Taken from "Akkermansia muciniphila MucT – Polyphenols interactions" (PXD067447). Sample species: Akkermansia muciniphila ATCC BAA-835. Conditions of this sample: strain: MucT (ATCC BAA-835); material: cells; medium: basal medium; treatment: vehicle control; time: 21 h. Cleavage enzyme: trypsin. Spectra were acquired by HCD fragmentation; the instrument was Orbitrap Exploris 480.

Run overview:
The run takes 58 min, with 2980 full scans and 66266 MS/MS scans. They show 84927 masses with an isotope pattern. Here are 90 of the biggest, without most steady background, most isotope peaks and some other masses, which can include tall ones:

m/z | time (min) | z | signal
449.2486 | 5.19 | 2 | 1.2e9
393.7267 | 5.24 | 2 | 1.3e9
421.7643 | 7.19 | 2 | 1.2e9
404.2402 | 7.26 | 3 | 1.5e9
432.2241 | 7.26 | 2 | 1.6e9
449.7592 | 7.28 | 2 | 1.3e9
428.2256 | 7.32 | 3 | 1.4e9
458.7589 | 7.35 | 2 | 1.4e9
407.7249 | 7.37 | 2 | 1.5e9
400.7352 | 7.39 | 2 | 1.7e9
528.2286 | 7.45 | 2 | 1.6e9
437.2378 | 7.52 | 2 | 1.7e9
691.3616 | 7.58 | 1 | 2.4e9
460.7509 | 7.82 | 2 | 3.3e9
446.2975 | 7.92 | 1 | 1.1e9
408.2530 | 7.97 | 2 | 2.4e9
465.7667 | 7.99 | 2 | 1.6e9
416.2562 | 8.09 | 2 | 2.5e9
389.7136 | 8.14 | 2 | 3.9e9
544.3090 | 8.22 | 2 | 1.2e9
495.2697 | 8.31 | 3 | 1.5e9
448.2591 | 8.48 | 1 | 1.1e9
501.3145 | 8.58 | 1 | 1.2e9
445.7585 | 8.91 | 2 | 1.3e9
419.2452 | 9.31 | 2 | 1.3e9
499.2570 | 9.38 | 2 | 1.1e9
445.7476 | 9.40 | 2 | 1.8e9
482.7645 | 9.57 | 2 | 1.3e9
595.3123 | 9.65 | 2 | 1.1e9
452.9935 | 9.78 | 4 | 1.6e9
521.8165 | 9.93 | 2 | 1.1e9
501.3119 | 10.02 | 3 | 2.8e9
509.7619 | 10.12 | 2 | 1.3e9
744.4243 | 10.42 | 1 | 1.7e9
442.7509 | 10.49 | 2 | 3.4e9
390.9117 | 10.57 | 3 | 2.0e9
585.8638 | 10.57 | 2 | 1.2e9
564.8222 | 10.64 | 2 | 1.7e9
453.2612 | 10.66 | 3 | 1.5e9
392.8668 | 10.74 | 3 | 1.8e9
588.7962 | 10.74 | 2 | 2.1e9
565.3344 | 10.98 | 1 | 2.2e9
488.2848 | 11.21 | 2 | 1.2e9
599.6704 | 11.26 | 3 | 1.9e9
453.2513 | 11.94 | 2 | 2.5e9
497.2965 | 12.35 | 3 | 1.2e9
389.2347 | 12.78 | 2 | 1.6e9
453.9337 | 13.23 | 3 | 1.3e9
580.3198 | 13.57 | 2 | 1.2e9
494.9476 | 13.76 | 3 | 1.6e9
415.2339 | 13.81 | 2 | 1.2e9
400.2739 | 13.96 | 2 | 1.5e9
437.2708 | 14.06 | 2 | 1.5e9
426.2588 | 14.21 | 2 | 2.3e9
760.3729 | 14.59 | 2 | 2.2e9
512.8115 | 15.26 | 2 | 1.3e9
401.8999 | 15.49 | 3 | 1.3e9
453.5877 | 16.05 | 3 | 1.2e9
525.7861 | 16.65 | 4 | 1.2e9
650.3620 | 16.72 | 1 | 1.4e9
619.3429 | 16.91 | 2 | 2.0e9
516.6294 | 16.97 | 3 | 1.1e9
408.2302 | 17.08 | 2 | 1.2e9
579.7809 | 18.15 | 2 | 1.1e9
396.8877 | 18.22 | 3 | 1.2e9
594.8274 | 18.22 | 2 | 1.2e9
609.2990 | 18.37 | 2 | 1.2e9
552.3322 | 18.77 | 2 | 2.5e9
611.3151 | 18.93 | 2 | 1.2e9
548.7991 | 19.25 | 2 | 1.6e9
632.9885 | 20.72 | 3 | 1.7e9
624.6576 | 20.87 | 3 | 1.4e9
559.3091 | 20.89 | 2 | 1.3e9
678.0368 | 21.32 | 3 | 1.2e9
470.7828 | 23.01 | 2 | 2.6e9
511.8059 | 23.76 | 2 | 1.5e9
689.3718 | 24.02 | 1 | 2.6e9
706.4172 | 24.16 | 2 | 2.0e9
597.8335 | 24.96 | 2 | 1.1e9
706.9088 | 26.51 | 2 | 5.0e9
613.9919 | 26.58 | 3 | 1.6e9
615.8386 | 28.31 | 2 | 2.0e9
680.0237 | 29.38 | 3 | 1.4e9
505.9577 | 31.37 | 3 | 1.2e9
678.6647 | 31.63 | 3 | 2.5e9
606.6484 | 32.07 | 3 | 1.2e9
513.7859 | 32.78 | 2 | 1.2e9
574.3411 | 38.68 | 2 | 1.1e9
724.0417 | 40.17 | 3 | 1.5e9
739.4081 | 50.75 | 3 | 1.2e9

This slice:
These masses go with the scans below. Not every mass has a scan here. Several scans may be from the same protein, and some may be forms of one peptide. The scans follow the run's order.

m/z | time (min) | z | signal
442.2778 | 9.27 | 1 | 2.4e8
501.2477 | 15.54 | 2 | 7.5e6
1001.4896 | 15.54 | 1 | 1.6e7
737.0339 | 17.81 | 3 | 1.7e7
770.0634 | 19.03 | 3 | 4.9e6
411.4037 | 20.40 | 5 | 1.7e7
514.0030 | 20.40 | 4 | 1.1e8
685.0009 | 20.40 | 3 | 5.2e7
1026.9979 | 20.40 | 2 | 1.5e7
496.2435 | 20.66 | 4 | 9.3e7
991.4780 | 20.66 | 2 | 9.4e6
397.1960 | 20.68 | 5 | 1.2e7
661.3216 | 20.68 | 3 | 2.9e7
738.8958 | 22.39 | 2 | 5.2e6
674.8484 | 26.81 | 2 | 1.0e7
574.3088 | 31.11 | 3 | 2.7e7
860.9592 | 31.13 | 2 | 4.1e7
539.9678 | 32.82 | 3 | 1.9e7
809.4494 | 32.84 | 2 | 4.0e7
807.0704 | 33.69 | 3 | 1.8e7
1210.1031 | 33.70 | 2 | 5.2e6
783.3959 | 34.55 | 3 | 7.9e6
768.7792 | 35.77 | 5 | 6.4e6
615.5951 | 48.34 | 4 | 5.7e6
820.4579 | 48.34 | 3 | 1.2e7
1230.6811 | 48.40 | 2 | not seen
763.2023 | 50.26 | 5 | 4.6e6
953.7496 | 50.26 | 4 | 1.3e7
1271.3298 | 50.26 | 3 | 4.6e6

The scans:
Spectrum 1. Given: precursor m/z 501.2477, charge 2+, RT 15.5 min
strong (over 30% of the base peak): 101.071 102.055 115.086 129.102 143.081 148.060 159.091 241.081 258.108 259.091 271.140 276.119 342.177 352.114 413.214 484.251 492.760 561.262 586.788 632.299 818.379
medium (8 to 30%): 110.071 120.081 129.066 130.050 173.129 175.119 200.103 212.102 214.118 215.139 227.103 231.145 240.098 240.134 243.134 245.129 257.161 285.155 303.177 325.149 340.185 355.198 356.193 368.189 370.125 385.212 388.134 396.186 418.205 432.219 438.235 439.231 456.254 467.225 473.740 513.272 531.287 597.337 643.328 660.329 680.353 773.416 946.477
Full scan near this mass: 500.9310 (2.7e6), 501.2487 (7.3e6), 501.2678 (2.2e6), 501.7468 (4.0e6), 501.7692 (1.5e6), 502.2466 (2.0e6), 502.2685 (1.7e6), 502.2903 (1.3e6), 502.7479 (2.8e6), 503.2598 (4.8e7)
Ranked matches:
* AAAQAALEQE [0.99]
Protein: Pyruvate, phosphate dikinase (Amuc_1974, B2UNS1)
Fragment assignments:
* 148.06 = y1
* 276.12 = y2
* 143.08 = b2
* 214.12 = b3
* 342.18 = b4
* 413.21 = b5
* 484.25 = b6
* 597.34 = b7
* 130.05 = y1-H2O
* 258.11 = y2-H2O
* 259.09 = y2-NH3
* 388.13 = y3-NH3
* 325.15 = b4-NH3
* 396.19 = b5-NH3
* 467.23 = b6-NH3
* 115.09 = a2
* 456.25 = a6
* 271.14 = internal AAQ
* 101.07 = imm Q
* 102.06 = imm E

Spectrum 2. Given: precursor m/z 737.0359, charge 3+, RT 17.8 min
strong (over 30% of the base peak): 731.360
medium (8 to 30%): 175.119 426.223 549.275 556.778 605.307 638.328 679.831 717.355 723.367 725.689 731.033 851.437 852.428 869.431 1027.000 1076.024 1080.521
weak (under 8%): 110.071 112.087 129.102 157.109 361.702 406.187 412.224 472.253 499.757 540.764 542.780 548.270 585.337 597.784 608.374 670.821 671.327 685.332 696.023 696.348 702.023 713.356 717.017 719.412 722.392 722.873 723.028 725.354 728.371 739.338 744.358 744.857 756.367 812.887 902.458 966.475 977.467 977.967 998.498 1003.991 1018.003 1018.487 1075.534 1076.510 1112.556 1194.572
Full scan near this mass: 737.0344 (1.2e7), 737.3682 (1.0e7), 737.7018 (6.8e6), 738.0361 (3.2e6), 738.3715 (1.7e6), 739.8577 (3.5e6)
Ranked matches:
* RVSELHEFNPMLGHRGC(pam)R [0.75]
* anything else [0.25]
Protein: Pyruvate, phosphate dikinase (Amuc_1974, B2UNS1), if the peptide is right
Fragment assignments:
* 175.12 = y1
* 406.19 = y3
* 756.37 = y6
* 549.28 = y9++
* 679.83 = y11++
* 744.36 = y12++
* 812.89 = y13++
* 869.43 = y14++
* 977.47 = y16++
* 1027.00 = y17++
* 472.25 = b4
* 585.34 = b5
* 722.39 = b6
* 361.70 = b6++
* 851.44 = b7
* 426.22 = b7++
* 998.50 = b8
* 499.76 = b8++
* 1112.56 = b9
* 556.78 = b9++
* 605.31 = b10++
* 670.82 = b11++
* 902.46 = b15++
* 1018.00 = b17++
* 157.11 = y1-H2O
* 739.34 = y6-NH3
* 852.43 = y7-NH3
* 1080.52 = y9-NH3
* 540.76 = y9-NH3++
* 1194.57 = y10-NH3
* 597.78 = y10-NH3++
* 671.33 = y11-NH3++
* 1018.49 = y17-NH3++
* 548.27 = b9-NH3++
* 731.03 = precursor-H2O+++
* 731.36 = precursor-NH3+++
* 110.07 = imm H
* 112.09 = imm R-NH3
* 744.86 = y12++ iso1
* 977.97 = y16++ iso1

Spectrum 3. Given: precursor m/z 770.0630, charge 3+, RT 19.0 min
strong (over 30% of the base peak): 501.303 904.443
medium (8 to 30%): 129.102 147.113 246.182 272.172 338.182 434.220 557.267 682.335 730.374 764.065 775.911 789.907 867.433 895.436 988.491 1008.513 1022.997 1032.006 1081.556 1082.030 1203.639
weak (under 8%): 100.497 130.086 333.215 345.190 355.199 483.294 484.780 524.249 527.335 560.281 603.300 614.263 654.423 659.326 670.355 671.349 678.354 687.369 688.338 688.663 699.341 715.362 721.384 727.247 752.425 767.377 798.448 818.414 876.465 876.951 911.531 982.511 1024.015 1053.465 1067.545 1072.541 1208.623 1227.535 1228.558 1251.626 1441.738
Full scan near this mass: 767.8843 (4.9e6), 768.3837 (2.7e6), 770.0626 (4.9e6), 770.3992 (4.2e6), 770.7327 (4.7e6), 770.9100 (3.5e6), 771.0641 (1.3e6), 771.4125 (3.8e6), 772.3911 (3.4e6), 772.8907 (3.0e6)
Ranked matches:
* STRPDIKLGIC(pam)GEHGGDPASVK [0.70]
* anything else [0.30]
Protein: Pyruvate, phosphate dikinase (Amuc_1974, B2UNS1), if the peptide is right
Fragment assignments:
* 147.11 = y1
* 246.18 = y2
* 333.22 = y3
* 501.30 = y5
* 730.37 = y8
* 867.43 = y9
* 434.22 = y9++
* 1227.54 = y12
* 699.34 = y14++
* 876.47 = y17++
* 982.51 = y19++
* 345.19 = b3
* 557.27 = b5
* 670.36 = b6
* 798.45 = b7
* 911.53 = b8
* 484.78 = b9++
* 1441.74 = b13
* 721.38 = b13++
* 789.91 = b14++
* 818.41 = b15++
* 904.44 = b17++
* 988.49 = b19++
* 1032.01 = b20++
* 1081.56 = b21++
* 129.10 = y1-H2O
* 130.09 = y1-NH3
* 483.29 = y5-H2O
* 895.44 = b17-H2O++
* 1023.00 = b20-H2O++
* 1072.54 = b21-H2O++
* 764.07 = precursor-H2O+++
* 355.20 = internal PASV

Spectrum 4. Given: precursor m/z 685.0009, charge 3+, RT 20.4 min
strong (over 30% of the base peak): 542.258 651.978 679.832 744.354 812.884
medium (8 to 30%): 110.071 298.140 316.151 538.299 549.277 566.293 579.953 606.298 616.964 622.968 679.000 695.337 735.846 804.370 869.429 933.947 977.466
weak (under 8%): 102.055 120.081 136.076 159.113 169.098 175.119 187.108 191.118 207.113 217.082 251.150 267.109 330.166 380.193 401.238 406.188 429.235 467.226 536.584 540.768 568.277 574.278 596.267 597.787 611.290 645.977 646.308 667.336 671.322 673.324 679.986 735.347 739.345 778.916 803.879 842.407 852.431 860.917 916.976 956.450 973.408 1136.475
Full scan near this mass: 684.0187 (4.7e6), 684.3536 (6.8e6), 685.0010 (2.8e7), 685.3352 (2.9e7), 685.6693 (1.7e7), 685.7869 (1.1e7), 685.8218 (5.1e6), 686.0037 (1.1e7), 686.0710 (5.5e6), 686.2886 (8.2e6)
Ranked matches:
* VSELHEFNPMLGHRGC(pam)R [0.70]
* anything else [0.30]
Protein: Pyruvate, phosphate dikinase (Amuc_1974, B2UNS1), if the peptide is right
Fragment assignments:
* 175.12 = y1
* 406.19 = y3
* 549.28 = y9++
* 606.30 = y10++
* 679.83 = y11++
* 744.35 = y12++
* 812.88 = y13++
* 869.43 = y14++
* 579.95 = y14+++
* 933.95 = y15++
* 622.97 = y15+++
* 977.47 = y16++
* 651.98 = y16+++
* 187.11 = b2
* 316.15 = b3
* 429.24 = b4
* 566.29 = b5
* 695.34 = b6
* 842.41 = b7
* 956.45 = b8
* 739.35 = y6-NH3
* 852.43 = y7-NH3
* 540.77 = y9-NH3++
* 597.79 = y10-NH3++
* 671.32 = y11-NH3++
* 735.35 = y12-H2O++
* 735.85 = y12-NH3++
* 803.88 = y13-H2O++
* 804.37 = y13-NH3++
* 860.92 = y14-NH3++
* 169.10 = b2-H2O
* 298.14 = b3-H2O
* 159.11 = a2
* 401.24 = a4
* 538.30 = a5
* 679.00 = precursor-H2O+++
* 217.08 = internal SE
* 251.15 = internal LH
* 267.11 = internal HE
* 330.17 = internal SEL
* 380.19 = internal ELH
* 467.23 = internal SELH
* 102.06 = imm E
* 110.07 = imm H
* 120.08 = imm F

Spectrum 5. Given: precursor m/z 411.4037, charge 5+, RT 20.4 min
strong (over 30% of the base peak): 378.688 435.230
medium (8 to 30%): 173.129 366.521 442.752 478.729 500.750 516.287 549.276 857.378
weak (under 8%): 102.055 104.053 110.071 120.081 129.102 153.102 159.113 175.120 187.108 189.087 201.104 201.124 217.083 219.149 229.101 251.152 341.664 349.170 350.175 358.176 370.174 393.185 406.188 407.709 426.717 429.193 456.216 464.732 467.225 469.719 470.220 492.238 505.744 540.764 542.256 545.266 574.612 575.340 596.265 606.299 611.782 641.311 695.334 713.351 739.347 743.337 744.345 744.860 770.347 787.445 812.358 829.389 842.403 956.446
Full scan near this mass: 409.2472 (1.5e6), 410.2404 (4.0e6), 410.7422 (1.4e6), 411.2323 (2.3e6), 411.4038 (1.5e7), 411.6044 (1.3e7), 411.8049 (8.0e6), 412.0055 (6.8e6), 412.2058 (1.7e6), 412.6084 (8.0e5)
Ranked matches:
* VSELHEFNPMLGHRGC(pam)R [0.90]
Protein: Pyruvate, phosphate dikinase (Amuc_1974, B2UNS1)
Fragment assignments:
* 175.12 = y1
* 349.17 = y2
* 406.19 = y3
* 350.18 = y5++
* 378.69 = y6++
* 435.23 = y7++
* 500.75 = y8++
* 549.28 = y9++
* 366.52 = y9+++
* 606.30 = y10++
* 744.35 = y12++
* 542.26 = y13+++
* 187.11 = b2
* 695.33 = b6
* 842.40 = b7
* 956.45 = b8
* 478.73 = b8++
* 545.27 = y4-NH3
* 341.66 = y5-NH3++
* 739.35 = y6-NH3
* 370.17 = y6-NH3++
* 426.72 = y7-NH3++
* 492.24 = y8-NH3++
* 540.76 = y9-NH3++
* 469.72 = b8-H2O++
* 470.22 = b8-NH3++
* 159.11 = a2
* 189.09 = internal SE-CO
* 201.10 = internal PM-CO
* 217.08 = internal SE
* 229.10 = internal PM
* 251.15 = internal LH
* 467.23 = internal SELH
* 102.06 = imm E
* 104.05 = imm M
* 110.07 = imm H
* 120.08 = imm F

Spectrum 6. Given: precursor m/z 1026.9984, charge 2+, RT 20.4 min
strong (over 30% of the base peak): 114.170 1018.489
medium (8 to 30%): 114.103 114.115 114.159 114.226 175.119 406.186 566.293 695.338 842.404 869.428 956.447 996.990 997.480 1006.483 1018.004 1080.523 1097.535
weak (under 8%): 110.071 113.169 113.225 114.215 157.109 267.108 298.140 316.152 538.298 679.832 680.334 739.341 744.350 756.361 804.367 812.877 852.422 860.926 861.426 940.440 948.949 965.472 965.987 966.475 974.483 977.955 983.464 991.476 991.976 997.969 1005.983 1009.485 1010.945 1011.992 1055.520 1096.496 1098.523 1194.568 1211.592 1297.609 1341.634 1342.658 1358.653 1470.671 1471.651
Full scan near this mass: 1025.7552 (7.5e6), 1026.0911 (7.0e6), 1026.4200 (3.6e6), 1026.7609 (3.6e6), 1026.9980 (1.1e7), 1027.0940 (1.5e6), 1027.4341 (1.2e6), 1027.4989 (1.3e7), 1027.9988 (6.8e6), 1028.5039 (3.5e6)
Same neutral mass as scan 5, in a different charge state and at about the same time. Recurring here: that scan's b6, b7, b8, y1, y3 and y12++.
Ranked matches:
* VSELHEFNPMLGHRGC(pam)R [0.75]
* anything else [0.25]
Protein: Pyruvate, phosphate dikinase (Amuc_1974, B2UNS1), if the peptide is right
Fragment assignments:
* 175.12 = y1
* 406.19 = y3
* 756.36 = y6
* 1097.54 = y9
* 1211.59 = y10
* 1358.65 = y11
* 679.83 = y11++
* 744.35 = y12++
* 812.88 = y13++
* 869.43 = y14++
* 316.15 = b3
* 566.29 = b5
* 695.34 = b6
* 842.40 = b7
* 956.45 = b8
* 1297.61 = b11
* 157.11 = y1-H2O
* 739.34 = y6-NH3
* 852.42 = y7-NH3
* 983.46 = y8-NH3
* 1080.52 = y9-NH3
* 1194.57 = y10-NH3
* 1341.63 = y11-NH3
* 1470.67 = y12-NH3
* 804.37 = y13-NH3++
* 860.93 = y14-NH3++
* 298.14 = b3-H2O
* 538.30 = a5
* 1018.00 = precursor-H2O++
* 1018.49 = precursor-NH3++
* 267.11 = internal HE
* 110.07 = imm H
* 680.33 = y11++ iso1
* 861.43 = y14-NH3++ iso1

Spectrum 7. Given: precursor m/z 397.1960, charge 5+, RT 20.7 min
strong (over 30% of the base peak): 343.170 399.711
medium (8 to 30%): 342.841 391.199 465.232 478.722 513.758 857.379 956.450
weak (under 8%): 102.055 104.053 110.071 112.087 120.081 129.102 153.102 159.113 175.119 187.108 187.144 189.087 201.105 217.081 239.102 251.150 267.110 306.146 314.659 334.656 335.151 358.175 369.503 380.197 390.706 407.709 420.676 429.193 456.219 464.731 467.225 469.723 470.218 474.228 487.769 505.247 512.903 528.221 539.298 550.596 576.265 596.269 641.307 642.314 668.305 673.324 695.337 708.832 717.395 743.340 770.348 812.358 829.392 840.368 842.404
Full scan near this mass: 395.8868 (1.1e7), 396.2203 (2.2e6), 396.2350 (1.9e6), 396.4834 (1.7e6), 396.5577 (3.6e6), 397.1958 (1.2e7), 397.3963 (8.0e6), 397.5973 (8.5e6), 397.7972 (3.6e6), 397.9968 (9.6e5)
Compared with scan 5, this peptide measures about 71.04 Da lighter. The peaks in common include that scan's b2, b6, b7, b8 and y1. Moved by the same mass, divided by the ion's charge: that scan's y3 to 335.15, y5++ to 314.66, y6++ to 343.17, y7++ to 399.71, y8++ to 465.23.
Ranked matches:
* VSELHEFNPMLGHRGCR [0.99]
Protein: Pyruvate, phosphate dikinase (Amuc_1974, B2UNS1)
Fragment assignments:
* 175.12 = y1
* 335.15 = y3
* 314.66 = y5++
* 343.17 = y6++
* 399.71 = y7++
* 465.23 = y8++
* 513.76 = y9++
* 342.84 = y9+++
* 708.83 = y12++
* 187.11 = b2
* 695.34 = b6
* 842.40 = b7
* 956.45 = b8
* 474.23 = y4-NH3
* 306.15 = y5-NH3++
* 668.31 = y6-NH3
* 334.66 = y6-NH3++
* 391.20 = y7-NH3++
* 505.25 = y9-NH3++
* 469.72 = b8-H2O++
* 470.22 = b8-NH3++
* 159.11 = a2
* 189.09 = internal SE-CO
* 217.08 = internal SE
* 251.15 = internal LH
* 267.11 = internal HE
* 467.23 = internal SELH
* 528.22 = internal HEFN
* 102.06 = imm E
* 104.05 = imm M
* 110.07 = imm H
* 112.09 = imm R-NH3
* 120.08 = imm F

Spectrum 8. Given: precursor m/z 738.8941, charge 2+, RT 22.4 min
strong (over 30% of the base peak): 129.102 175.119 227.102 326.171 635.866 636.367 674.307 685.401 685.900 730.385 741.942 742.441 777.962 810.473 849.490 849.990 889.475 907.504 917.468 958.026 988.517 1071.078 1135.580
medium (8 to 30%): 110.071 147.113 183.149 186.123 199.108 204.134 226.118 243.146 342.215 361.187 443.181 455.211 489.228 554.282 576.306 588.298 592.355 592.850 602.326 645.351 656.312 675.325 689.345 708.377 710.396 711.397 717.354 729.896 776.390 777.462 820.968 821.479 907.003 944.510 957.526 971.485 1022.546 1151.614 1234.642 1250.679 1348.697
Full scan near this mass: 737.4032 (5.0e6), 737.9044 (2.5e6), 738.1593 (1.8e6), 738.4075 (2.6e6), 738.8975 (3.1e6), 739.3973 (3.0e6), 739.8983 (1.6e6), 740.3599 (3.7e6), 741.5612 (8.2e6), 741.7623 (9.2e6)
Ranked matches:
* KNVFASIDQNGVGK [0.99]
Protein: Pyruvate, phosphate dikinase (Amuc_1974, B2UNS1)
Fragment assignments:
* 147.11 = y1
* 204.13 = y2
* 602.33 = y6
* 717.35 = y7
* 917.47 = y9
* 988.52 = y10
* 1135.58 = y11
* 1234.64 = y12
* 1348.70 = y13
* 243.15 = b2
* 342.22 = b3
* 129.10 = y1-H2O
* 186.12 = y2-H2O
* 971.49 = y10-NH3
* 226.12 = b2-NH3
* 729.90 = precursor-H2O++
* 730.39 = precursor-NH3++

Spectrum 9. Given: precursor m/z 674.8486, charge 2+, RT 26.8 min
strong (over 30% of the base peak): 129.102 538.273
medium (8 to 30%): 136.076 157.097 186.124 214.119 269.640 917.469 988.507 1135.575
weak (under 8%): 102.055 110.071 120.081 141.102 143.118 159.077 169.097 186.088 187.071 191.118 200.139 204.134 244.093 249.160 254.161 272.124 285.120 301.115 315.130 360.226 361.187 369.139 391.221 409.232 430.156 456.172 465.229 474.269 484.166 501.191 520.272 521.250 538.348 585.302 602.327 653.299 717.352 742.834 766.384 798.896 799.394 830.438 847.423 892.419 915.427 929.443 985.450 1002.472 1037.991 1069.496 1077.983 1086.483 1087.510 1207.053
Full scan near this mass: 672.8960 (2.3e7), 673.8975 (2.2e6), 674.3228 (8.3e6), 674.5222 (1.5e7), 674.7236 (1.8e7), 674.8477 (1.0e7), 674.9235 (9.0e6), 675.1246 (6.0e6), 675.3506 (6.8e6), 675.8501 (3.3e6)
Against scan 8, this peptide measures about 128.09 Da lighter. Shared peaks include that scan's y2, y6, y7, y9, y10 and y11. Shifted by that mass: scan 8's b3 to 214.12 (b2 here).
Ranked matches:
* NVFASIDQNGVGK [0.99]
Protein: Pyruvate, phosphate dikinase (Amuc_1974, B2UNS1)
Fragment assignments:
* 204.13 = y2
* 360.23 = y4
* 474.27 = y5
* 602.33 = y6
* 717.35 = y7
* 830.44 = y8
* 917.47 = y9
* 988.51 = y10
* 1135.58 = y11
* 214.12 = b2
* 361.19 = b3
* 129.10 = y1-H2O
* 585.30 = y6-NH3
* 186.12 = a2
* 120.08 = imm F

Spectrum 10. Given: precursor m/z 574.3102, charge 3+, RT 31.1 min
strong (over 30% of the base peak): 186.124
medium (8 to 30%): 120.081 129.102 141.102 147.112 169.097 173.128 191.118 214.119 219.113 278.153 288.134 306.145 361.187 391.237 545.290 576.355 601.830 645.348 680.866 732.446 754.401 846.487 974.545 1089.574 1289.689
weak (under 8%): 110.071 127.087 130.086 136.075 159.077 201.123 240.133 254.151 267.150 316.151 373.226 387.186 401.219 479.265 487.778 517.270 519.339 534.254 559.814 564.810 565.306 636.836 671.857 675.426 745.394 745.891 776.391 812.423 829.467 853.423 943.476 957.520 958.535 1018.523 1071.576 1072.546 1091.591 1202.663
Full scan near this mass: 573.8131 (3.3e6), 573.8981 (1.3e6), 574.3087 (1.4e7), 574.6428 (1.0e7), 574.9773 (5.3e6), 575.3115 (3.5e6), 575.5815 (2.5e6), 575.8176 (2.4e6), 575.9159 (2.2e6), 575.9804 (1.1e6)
Compared with scan 9, the neutral mass is about 372.23 Da heavier. Shared peaks include that scan's b2 and b3. Moved by the same mass: scan 9's y2 to 576.36 (y5 here), y4 to 732.45 (y7 here), y5 to 846.49 (y8 here), y6 to 974.55 (y9 here), y7 to 1089.57 (y10 here).
Ranked matches:
* NVFASIDQNGVGKLMK [0.99]
Protein: Pyruvate, phosphate dikinase (Amuc_1974, B2UNS1)
Fragment assignments:
* 147.11 = y1
* 278.15 = y2
* 391.24 = y3
* 576.36 = y5
* 675.43 = y6
* 732.45 = y7
* 846.49 = y8
* 974.55 = y9
* 487.78 = y9++
* 1089.57 = y10
* 545.29 = y10++
* 1202.66 = y11
* 601.83 = y11++
* 1289.69 = y12
* 645.35 = y12++
* 680.87 = y13++
* 754.40 = y14++
* 214.12 = b2
* 361.19 = b3
* 129.10 = y1-H2O
* 130.09 = y1-NH3
* 373.23 = y3-H2O
* 829.47 = y8-NH3
* 957.52 = y9-NH3
* 479.27 = y9-NH3++
* 1072.55 = y10-NH3
* 636.84 = y12-NH3++
* 671.86 = y13-H2O++
* 745.39 = y14-H2O++
* 745.89 = y14-NH3++
* 186.12 = a2
* 159.08 = internal AS
* 173.13 = internal SI-CO
* 191.12 = internal FA-CO
* 201.12 = internal SI
* 219.11 = internal FA
* 288.13 = internal FAS-H2O
* 306.15 = internal FAS
* 316.15 = internal SID
* 387.19 = internal ASID
* 120.08 = imm F

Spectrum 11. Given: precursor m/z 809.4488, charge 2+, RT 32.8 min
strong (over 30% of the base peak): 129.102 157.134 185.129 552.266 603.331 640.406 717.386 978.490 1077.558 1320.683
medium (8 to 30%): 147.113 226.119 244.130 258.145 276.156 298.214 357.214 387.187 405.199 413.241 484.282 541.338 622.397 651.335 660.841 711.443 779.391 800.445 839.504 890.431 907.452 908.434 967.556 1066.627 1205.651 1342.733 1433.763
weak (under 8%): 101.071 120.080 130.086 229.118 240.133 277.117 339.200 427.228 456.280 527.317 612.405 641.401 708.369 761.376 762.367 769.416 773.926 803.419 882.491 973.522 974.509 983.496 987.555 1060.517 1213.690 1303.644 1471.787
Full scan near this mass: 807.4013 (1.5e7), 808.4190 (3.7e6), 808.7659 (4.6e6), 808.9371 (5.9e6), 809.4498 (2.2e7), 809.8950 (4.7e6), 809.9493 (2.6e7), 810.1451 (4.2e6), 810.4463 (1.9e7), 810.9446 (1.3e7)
Ranked matches:
* AIIDKVAQQVFEEK [0.99]
Protein: Pyruvate, phosphate dikinase (Amuc_1974, B2UNS1)
Fragment assignments:
* 147.11 = y1
* 276.16 = y2
* 405.20 = y3
* 552.27 = y4
* 651.34 = y5
* 779.39 = y6
* 907.45 = y7
* 978.49 = y8
* 1077.56 = y9
* 1205.65 = y10
* 603.33 = y10++
* 1320.68 = y11
* 660.84 = y11++
* 1433.76 = y12
* 717.39 = y12++
* 773.93 = y13++
* 185.13 = b2
* 298.21 = b3
* 413.24 = b4
* 541.34 = b5
* 640.41 = b6
* 711.44 = b7
* 839.50 = b8
* 967.56 = b9
* 484.28 = b9++
* 1066.63 = b10
* 1213.69 = b11
* 1342.73 = b12
* 1471.79 = b13
* 129.10 = y1-H2O
* 130.09 = y1-NH3
* 258.15 = y2-H2O
* 387.19 = y3-H2O
* 761.38 = y6-H2O
* 762.37 = y6-NH3
* 890.43 = y7-NH3
* 1303.64 = y11-NH3
* 622.40 = b6-H2O
* 157.13 = a2
* 612.41 = a6
* 800.45 = precursor-H2O++
* 229.12 = internal ID
* 244.13 = internal DK
* 277.12 = internal FE
* 357.21 = internal IDK
* 427.23 = internal VAQQ
* 456.28 = internal IDKV
* 101.07 = imm Q
* 120.08 = imm F

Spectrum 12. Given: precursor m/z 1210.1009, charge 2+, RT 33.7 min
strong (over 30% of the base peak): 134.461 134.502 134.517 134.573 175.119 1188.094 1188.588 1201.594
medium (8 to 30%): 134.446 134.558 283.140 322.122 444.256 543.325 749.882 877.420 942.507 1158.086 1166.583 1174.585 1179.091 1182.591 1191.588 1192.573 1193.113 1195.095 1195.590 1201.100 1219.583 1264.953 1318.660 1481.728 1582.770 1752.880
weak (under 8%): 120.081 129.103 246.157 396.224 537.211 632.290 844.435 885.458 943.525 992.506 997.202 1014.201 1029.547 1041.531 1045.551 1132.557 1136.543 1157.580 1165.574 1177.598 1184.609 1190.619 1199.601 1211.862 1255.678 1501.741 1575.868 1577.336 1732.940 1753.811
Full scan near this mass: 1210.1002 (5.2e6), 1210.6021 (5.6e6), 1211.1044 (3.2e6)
Ranked matches:
* FC(pam)NTLGLTYVSCSPYRVPTAR [0.90]
Protein: Pyruvate, phosphate dikinase (Amuc_1974, B2UNS1)
Fragment assignments:
* 175.12 = y1
* 246.16 = y2
* 444.26 = y4
* 543.33 = y5
* 749.88 = y13++
* 885.46 = y16++
* 992.51 = y18++
* 1136.54 = y20++
* 322.12 = b2
* 537.21 = b4
* 942.51 = y8-NH3
* 1029.55 = y9-NH3
* 1132.56 = y10-NH3
* 1219.58 = y11-NH3
* 1318.66 = y12-NH3
* 1481.73 = y13-NH3
* 1582.77 = y14-NH3
* 1752.88 = y16-NH3
* 632.29 = b5-H2O
* 1165.57 = b10-H2O
* 1201.10 = precursor-H2O++
* 1201.59 = precursor-NH3++
* 120.08 = imm F
* 1166.58 = b10-H2O iso1

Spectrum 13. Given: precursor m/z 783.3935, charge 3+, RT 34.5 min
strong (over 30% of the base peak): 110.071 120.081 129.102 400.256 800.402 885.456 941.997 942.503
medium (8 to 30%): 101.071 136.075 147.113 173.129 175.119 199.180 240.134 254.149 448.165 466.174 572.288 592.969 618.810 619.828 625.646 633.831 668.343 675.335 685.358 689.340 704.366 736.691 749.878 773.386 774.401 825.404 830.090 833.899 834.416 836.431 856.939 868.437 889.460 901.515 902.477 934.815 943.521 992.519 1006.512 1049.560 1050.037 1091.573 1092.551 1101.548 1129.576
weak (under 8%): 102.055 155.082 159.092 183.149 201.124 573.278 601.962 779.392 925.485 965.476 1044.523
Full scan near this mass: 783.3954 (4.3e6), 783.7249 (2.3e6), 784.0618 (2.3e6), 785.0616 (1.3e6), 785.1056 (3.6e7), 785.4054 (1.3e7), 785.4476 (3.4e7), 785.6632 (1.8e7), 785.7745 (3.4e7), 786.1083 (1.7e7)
Relative to scan 12, the neutral mass is about 71.03 Da lighter. Recurring here: scan 12's y1, y13++, y16++ and y18++. Shifted by that mass: scan 12's b4 to 466.17.
Ranked matches:
* FCNTLGLTYVSCSPYRVPTAR [0.99]
Protein: Pyruvate, phosphate dikinase (Amuc_1974, B2UNS1)
Fragment assignments:
* 175.12 = y1
* 618.81 = y11++
* 668.34 = y12++
* 749.88 = y13++
* 800.40 = y14++
* 856.94 = y15++
* 885.46 = y16++
* 942.00 = y17++
* 992.52 = y18++
* 466.17 = b4
* 942.50 = y8-NH3
* 448.17 = b4-H2O
* 120.08 = imm F
* 136.08 = imm Y

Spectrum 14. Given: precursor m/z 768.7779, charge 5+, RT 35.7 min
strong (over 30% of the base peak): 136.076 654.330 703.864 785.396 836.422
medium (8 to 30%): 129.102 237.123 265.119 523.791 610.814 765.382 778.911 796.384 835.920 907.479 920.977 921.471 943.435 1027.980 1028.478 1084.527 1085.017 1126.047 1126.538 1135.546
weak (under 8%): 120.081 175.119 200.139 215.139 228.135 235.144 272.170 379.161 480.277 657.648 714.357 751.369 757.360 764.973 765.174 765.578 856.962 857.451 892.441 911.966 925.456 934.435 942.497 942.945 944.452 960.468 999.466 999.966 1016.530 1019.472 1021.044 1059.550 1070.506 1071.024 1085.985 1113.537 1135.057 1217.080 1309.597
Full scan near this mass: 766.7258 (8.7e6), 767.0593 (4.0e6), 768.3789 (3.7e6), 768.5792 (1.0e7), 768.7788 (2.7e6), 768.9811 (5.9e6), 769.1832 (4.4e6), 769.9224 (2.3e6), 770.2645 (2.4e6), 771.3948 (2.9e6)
Ranked matches:
* LGICGEHGGDPASVKFCNTLGLTYVSC(pam)SPYRVPTAR [0.40]
* anything else [0.60]
Protein: Pyruvate, phosphate dikinase (Amuc_1974, B2UNS1), if the peptide is right
Fragment assignments:
* 175.12 = y1
* 480.28 = y8++
* 523.79 = y9++
* 610.81 = y10++
* 654.33 = y11++
* 703.86 = y12++
* 785.40 = y13++
* 835.92 = y14++
* 920.98 = y16++
* 911.97 = y16-H2O++
* 765.17 = precursor-H2O^5
* 765.38 = precursor-NH3^5
* 215.14 = internal TL
* 237.12 = internal TY-CO
* 265.12 = internal TY
* 120.08 = imm F
* 136.08 = imm Y
* 765.58 = precursor-NH3^5 iso1
* 836.42 = y14++ iso1
* 921.47 = y16++ iso1

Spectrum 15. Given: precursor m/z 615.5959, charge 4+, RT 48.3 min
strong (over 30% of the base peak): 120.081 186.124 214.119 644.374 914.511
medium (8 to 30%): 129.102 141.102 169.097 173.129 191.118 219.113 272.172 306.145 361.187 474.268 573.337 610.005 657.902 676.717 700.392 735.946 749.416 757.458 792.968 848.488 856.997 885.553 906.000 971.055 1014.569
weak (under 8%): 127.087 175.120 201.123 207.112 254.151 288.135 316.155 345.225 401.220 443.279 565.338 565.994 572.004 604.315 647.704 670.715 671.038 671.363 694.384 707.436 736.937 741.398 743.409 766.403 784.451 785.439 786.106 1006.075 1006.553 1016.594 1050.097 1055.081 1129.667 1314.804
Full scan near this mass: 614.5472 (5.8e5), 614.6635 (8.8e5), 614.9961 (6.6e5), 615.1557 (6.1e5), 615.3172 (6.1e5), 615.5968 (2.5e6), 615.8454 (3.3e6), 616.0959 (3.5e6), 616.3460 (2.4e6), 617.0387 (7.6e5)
Against scan 10, the neutral mass is about 738.45 Da heavier. Recurring here: scan 10's b2 and b3. Shifted by that mass, divided by the ion's charge: scan 10's y1 to 885.55 (y8 here), y2 to 1016.59 (y9 here), y5 to 1314.80 (y12 here), y9++ to 857.00 (y16++ here), y10++ to 914.51 (y17++ here).
Ranked matches:
* NVFASIDQNGVGKLMKIAVELGR [0.99]
Protein: Pyruvate, phosphate dikinase (Amuc_1974, B2UNS1)
Fragment assignments:
* 175.12 = y1
* 345.23 = y3
* 474.27 = y4
* 573.34 = y5
* 644.37 = y6
* 757.46 = y7
* 885.55 = y8
* 443.28 = y8++
* 1016.59 = y9
* 565.34 = y10++
* 1314.80 = y12
* 657.90 = y12++
* 707.44 = y13++
* 735.95 = y14++
* 792.97 = y15++
* 857.00 = y16++
* 914.51 = y17++
* 610.01 = y17+++
* 971.06 = y18++
* 647.70 = y18+++
* 1014.57 = y19++
* 676.72 = y19+++
* 1050.10 = y20++
* 700.39 = y20+++
* 749.42 = y21+++
* 214.12 = b2
* 361.19 = b3
* 743.41 = b21+++
* 784.45 = y15-NH3++
* 848.49 = y16-NH3++
* 906.00 = y17-NH3++
* 186.12 = a2
* 173.13 = internal SI-CO
* 191.12 = internal FA-CO
* 201.12 = internal SI
* 219.11 = internal FA
* 288.14 = internal FAS-H2O
* 306.15 = internal FAS
* 120.08 = imm F

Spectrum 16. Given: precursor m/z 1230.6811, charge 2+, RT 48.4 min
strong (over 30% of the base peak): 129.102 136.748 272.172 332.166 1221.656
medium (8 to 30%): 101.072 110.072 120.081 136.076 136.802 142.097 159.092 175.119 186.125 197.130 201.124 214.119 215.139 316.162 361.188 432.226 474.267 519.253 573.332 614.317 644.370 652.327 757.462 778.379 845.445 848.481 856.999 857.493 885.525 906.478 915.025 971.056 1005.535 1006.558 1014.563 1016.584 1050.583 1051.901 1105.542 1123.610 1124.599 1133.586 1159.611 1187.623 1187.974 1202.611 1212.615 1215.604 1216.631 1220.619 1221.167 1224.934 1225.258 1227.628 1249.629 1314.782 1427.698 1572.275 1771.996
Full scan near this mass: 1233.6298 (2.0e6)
Ranked matches:
* NVFASIDQNGVGKLMKIAVELGR selected as M+1 [0.99]
Protein: Pyruvate, phosphate dikinase (Amuc_1974, B2UNS1)
Fragment assignments:
* 175.12 = y1
* 474.27 = y4
* 573.33 = y5
* 644.37 = y6
* 757.46 = y7
* 1016.58 = y9
* 1314.78 = y12
* 857.00 = y16++
* 971.06 = y18++
* 1014.56 = y19++
* 1123.61 = y21++
* 214.12 = b2
* 361.19 = b3
* 432.23 = b4
* 519.25 = b5
* 848.48 = y16-NH3++
* 186.13 = a2
* 1221.17 = precursor-H2O++
* 1221.66 = precursor-NH3++
* 101.07 = imm Q
* 120.08 = imm F
* 857.49 = y16++ iso1

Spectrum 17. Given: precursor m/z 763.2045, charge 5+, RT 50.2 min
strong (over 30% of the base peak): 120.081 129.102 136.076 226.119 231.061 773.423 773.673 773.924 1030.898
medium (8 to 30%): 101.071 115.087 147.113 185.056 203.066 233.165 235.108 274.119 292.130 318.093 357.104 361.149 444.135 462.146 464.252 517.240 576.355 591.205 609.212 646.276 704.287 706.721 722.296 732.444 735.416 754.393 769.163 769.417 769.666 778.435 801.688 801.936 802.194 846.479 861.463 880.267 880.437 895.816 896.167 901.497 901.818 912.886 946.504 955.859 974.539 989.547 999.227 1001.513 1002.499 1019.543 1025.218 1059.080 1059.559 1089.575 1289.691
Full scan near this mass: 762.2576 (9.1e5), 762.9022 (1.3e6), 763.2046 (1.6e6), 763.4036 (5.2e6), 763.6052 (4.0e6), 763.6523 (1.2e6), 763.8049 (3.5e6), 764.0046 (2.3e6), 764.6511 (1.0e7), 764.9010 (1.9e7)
Relative to scan 10, the neutral mass is about 2091.08 Da heavier. The peaks in common include scan 10's y1, y5, y7, y8, y9, y10, y12 and y14++.
Ranked matches:
* DDSGSFLPQYQELEIIKKNVFASIDQNGVGKLMK [0.90]
Protein: Pyruvate, phosphate dikinase (Amuc_1974, B2UNS1)
Fragment assignments:
* 147.11 = y1
* 576.36 = y5
* 732.44 = y7
* 846.48 = y8
* 974.54 = y9
* 1089.58 = y10
* 1289.69 = y12
* 754.39 = y14++
* 901.50 = y24+++
* 955.86 = y25+++
* 1030.90 = y27+++
* 231.06 = b2
* 318.09 = b3
* 462.15 = b5
* 609.21 = b6
* 722.30 = b7
* 129.10 = y1-H2O
* 357.10 = b4-H2O
* 444.14 = b5-H2O
* 591.21 = b6-H2O
* 704.29 = b7-H2O
* 203.07 = a2
* 274.12 = internal GSF-H2O
* 292.13 = internal GSF
* 517.24 = internal PQYQ
* 101.07 = imm Q
* 120.08 = imm F
* 136.08 = imm Y

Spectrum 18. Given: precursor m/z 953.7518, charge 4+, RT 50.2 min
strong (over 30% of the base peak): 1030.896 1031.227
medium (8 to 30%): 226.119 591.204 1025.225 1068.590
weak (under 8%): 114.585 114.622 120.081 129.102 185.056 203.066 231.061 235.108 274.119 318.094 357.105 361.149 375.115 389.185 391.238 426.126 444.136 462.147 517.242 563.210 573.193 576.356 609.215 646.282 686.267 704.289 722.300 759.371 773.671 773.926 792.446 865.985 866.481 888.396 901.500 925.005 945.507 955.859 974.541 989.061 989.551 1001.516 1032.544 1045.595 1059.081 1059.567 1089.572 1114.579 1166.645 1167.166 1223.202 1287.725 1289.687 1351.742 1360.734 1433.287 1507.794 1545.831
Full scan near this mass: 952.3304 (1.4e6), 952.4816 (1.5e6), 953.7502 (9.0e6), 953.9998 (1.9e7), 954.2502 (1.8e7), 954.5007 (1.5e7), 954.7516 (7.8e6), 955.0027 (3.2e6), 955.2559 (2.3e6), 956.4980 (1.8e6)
The same neutral mass as scan 17, in a different charge state and at about the same time. The peaks in common include that scan's b7, y5, y9, y10, y12, y24+++, y25+++ and y27+++.
Ranked matches:
* DDSGSFLPQYQELEIIKKNVFASIDQNGVGKLMK [0.99]
Protein: Pyruvate, phosphate dikinase (Amuc_1974, B2UNS1)
Fragment assignments:
* 391.24 = y3
* 576.36 = y5
* 974.54 = y9
* 1089.57 = y10
* 1289.69 = y12
* 1360.73 = y13
* 1507.79 = y14
* 925.01 = y17++
* 989.06 = y18++
* 1045.60 = y19++
* 1223.20 = y22++
* 1287.73 = y23++
* 1351.74 = y24++
* 901.50 = y24+++
* 1433.29 = y25++
* 955.86 = y25+++
* 1545.83 = y27++
* 1030.90 = y27+++
* 1068.59 = y28+++
* 231.06 = b2
* 318.09 = b3
* 375.12 = b4
* 462.15 = b5
* 609.22 = b6
* 722.30 = b7
* 129.10 = y1-H2O
* 357.11 = b4-H2O
* 444.14 = b5-H2O
* 591.20 = b6-H2O
* 704.29 = b7-H2O
* 203.07 = a2
* 226.12 = internal PQ
* 235.11 = internal SF
* 389.19 = internal PQY
* 517.24 = internal PQYQ
* 646.28 = internal PQYQE
* 759.37 = internal PQYQEL
* 120.08 = imm F
* 1031.23 = y27+++ iso1

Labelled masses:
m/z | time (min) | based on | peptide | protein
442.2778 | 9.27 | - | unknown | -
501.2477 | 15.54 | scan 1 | AAAQAALEQE | Pyruvate, phosphate dikinase (B2UNS1)
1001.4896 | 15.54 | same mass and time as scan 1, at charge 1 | AAAQAALEQE | Pyruvate, phosphate dikinase (B2UNS1)
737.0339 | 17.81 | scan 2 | RVSELHEFNPMLGHRGC(pam)R (uncertain) | Pyruvate, phosphate dikinase (B2UNS1), if the peptide is right
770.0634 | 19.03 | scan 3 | STRPDIKLGIC(pam)GEHGGDPASVK (uncertain) | Pyruvate, phosphate dikinase (B2UNS1), if the peptide is right
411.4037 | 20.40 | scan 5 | VSELHEFNPMLGHRGC(pam)R | Pyruvate, phosphate dikinase (B2UNS1)
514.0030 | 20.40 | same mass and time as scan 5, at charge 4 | VSELHEFNPMLGHRGC(pam)R | Pyruvate, phosphate dikinase (B2UNS1)
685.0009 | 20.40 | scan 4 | VSELHEFNPMLGHRGC(pam)R (uncertain) | Pyruvate, phosphate dikinase (B2UNS1), if the peptide is right
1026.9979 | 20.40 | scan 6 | VSELHEFNPMLGHRGC(pam)R (uncertain) | Pyruvate, phosphate dikinase (B2UNS1), if the peptide is right
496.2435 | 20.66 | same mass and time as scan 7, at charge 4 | VSELHEFNPMLGHRGCR | Pyruvate, phosphate dikinase (B2UNS1)
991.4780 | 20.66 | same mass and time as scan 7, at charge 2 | VSELHEFNPMLGHRGCR | Pyruvate, phosphate dikinase (B2UNS1)
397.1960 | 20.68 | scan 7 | VSELHEFNPMLGHRGCR | Pyruvate, phosphate dikinase (B2UNS1)
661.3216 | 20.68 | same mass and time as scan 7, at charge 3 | VSELHEFNPMLGHRGCR | Pyruvate, phosphate dikinase (B2UNS1)
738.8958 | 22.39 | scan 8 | KNVFASIDQNGVGK | Pyruvate, phosphate dikinase (B2UNS1)
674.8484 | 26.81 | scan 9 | NVFASIDQNGVGK | Pyruvate, phosphate dikinase (B2UNS1)
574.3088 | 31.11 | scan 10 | NVFASIDQNGVGKLMK | Pyruvate, phosphate dikinase (B2UNS1)
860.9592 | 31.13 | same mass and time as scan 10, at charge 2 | NVFASIDQNGVGKLMK | Pyruvate, phosphate dikinase (B2UNS1)
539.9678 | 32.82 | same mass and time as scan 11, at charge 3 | AIIDKVAQQVFEEK | Pyruvate, phosphate dikinase (B2UNS1)
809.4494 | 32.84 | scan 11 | AIIDKVAQQVFEEK | Pyruvate, phosphate dikinase (B2UNS1)
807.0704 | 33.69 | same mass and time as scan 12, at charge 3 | FC(pam)NTLGLTYVSCSPYRVPTAR | Pyruvate, phosphate dikinase (B2UNS1)
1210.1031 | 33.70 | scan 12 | FC(pam)NTLGLTYVSCSPYRVPTAR | Pyruvate, phosphate dikinase (B2UNS1)
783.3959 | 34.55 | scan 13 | FCNTLGLTYVSCSPYRVPTAR | Pyruvate, phosphate dikinase (B2UNS1)
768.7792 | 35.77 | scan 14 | LGICGEHGGDPASVKFCNTLGLTYVSC(pam)SPYRVPTAR (only a guess) | Pyruvate, phosphate dikinase (B2UNS1), if the peptide is right
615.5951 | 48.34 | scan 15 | NVFASIDQNGVGKLMKIAVELGR | Pyruvate, phosphate dikinase (B2UNS1)
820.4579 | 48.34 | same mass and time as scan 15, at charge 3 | NVFASIDQNGVGKLMKIAVELGR | Pyruvate, phosphate dikinase (B2UNS1)
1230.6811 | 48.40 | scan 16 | NVFASIDQNGVGKLMKIAVELGR selected as M+1 | Pyruvate, phosphate dikinase (B2UNS1)
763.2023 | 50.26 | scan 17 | DDSGSFLPQYQELEIIKKNVFASIDQNGVGKLMK | Pyruvate, phosphate dikinase (B2UNS1)
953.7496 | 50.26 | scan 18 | DDSGSFLPQYQELEIIKKNVFASIDQNGVGKLMK | Pyruvate, phosphate dikinase (B2UNS1)
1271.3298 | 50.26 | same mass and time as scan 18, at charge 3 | DDSGSFLPQYQELEIIKKNVFASIDQNGVGKLMK | Pyruvate, phosphate dikinase (B2UNS1)

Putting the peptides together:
- Scans 1, 5, 7, 8, 9, 10, 11, 12, 13, 15, 16, 17 and 18: 9 peptides of Pyruvate, phosphate dikinase (Amuc_1974, B2UNS1). These scans cover residues 692-708, 759-772, 820-860, 883-903 and 905-914 of its 914 residues. Scans 2, 3, 4, 6 and 14 may belong here too.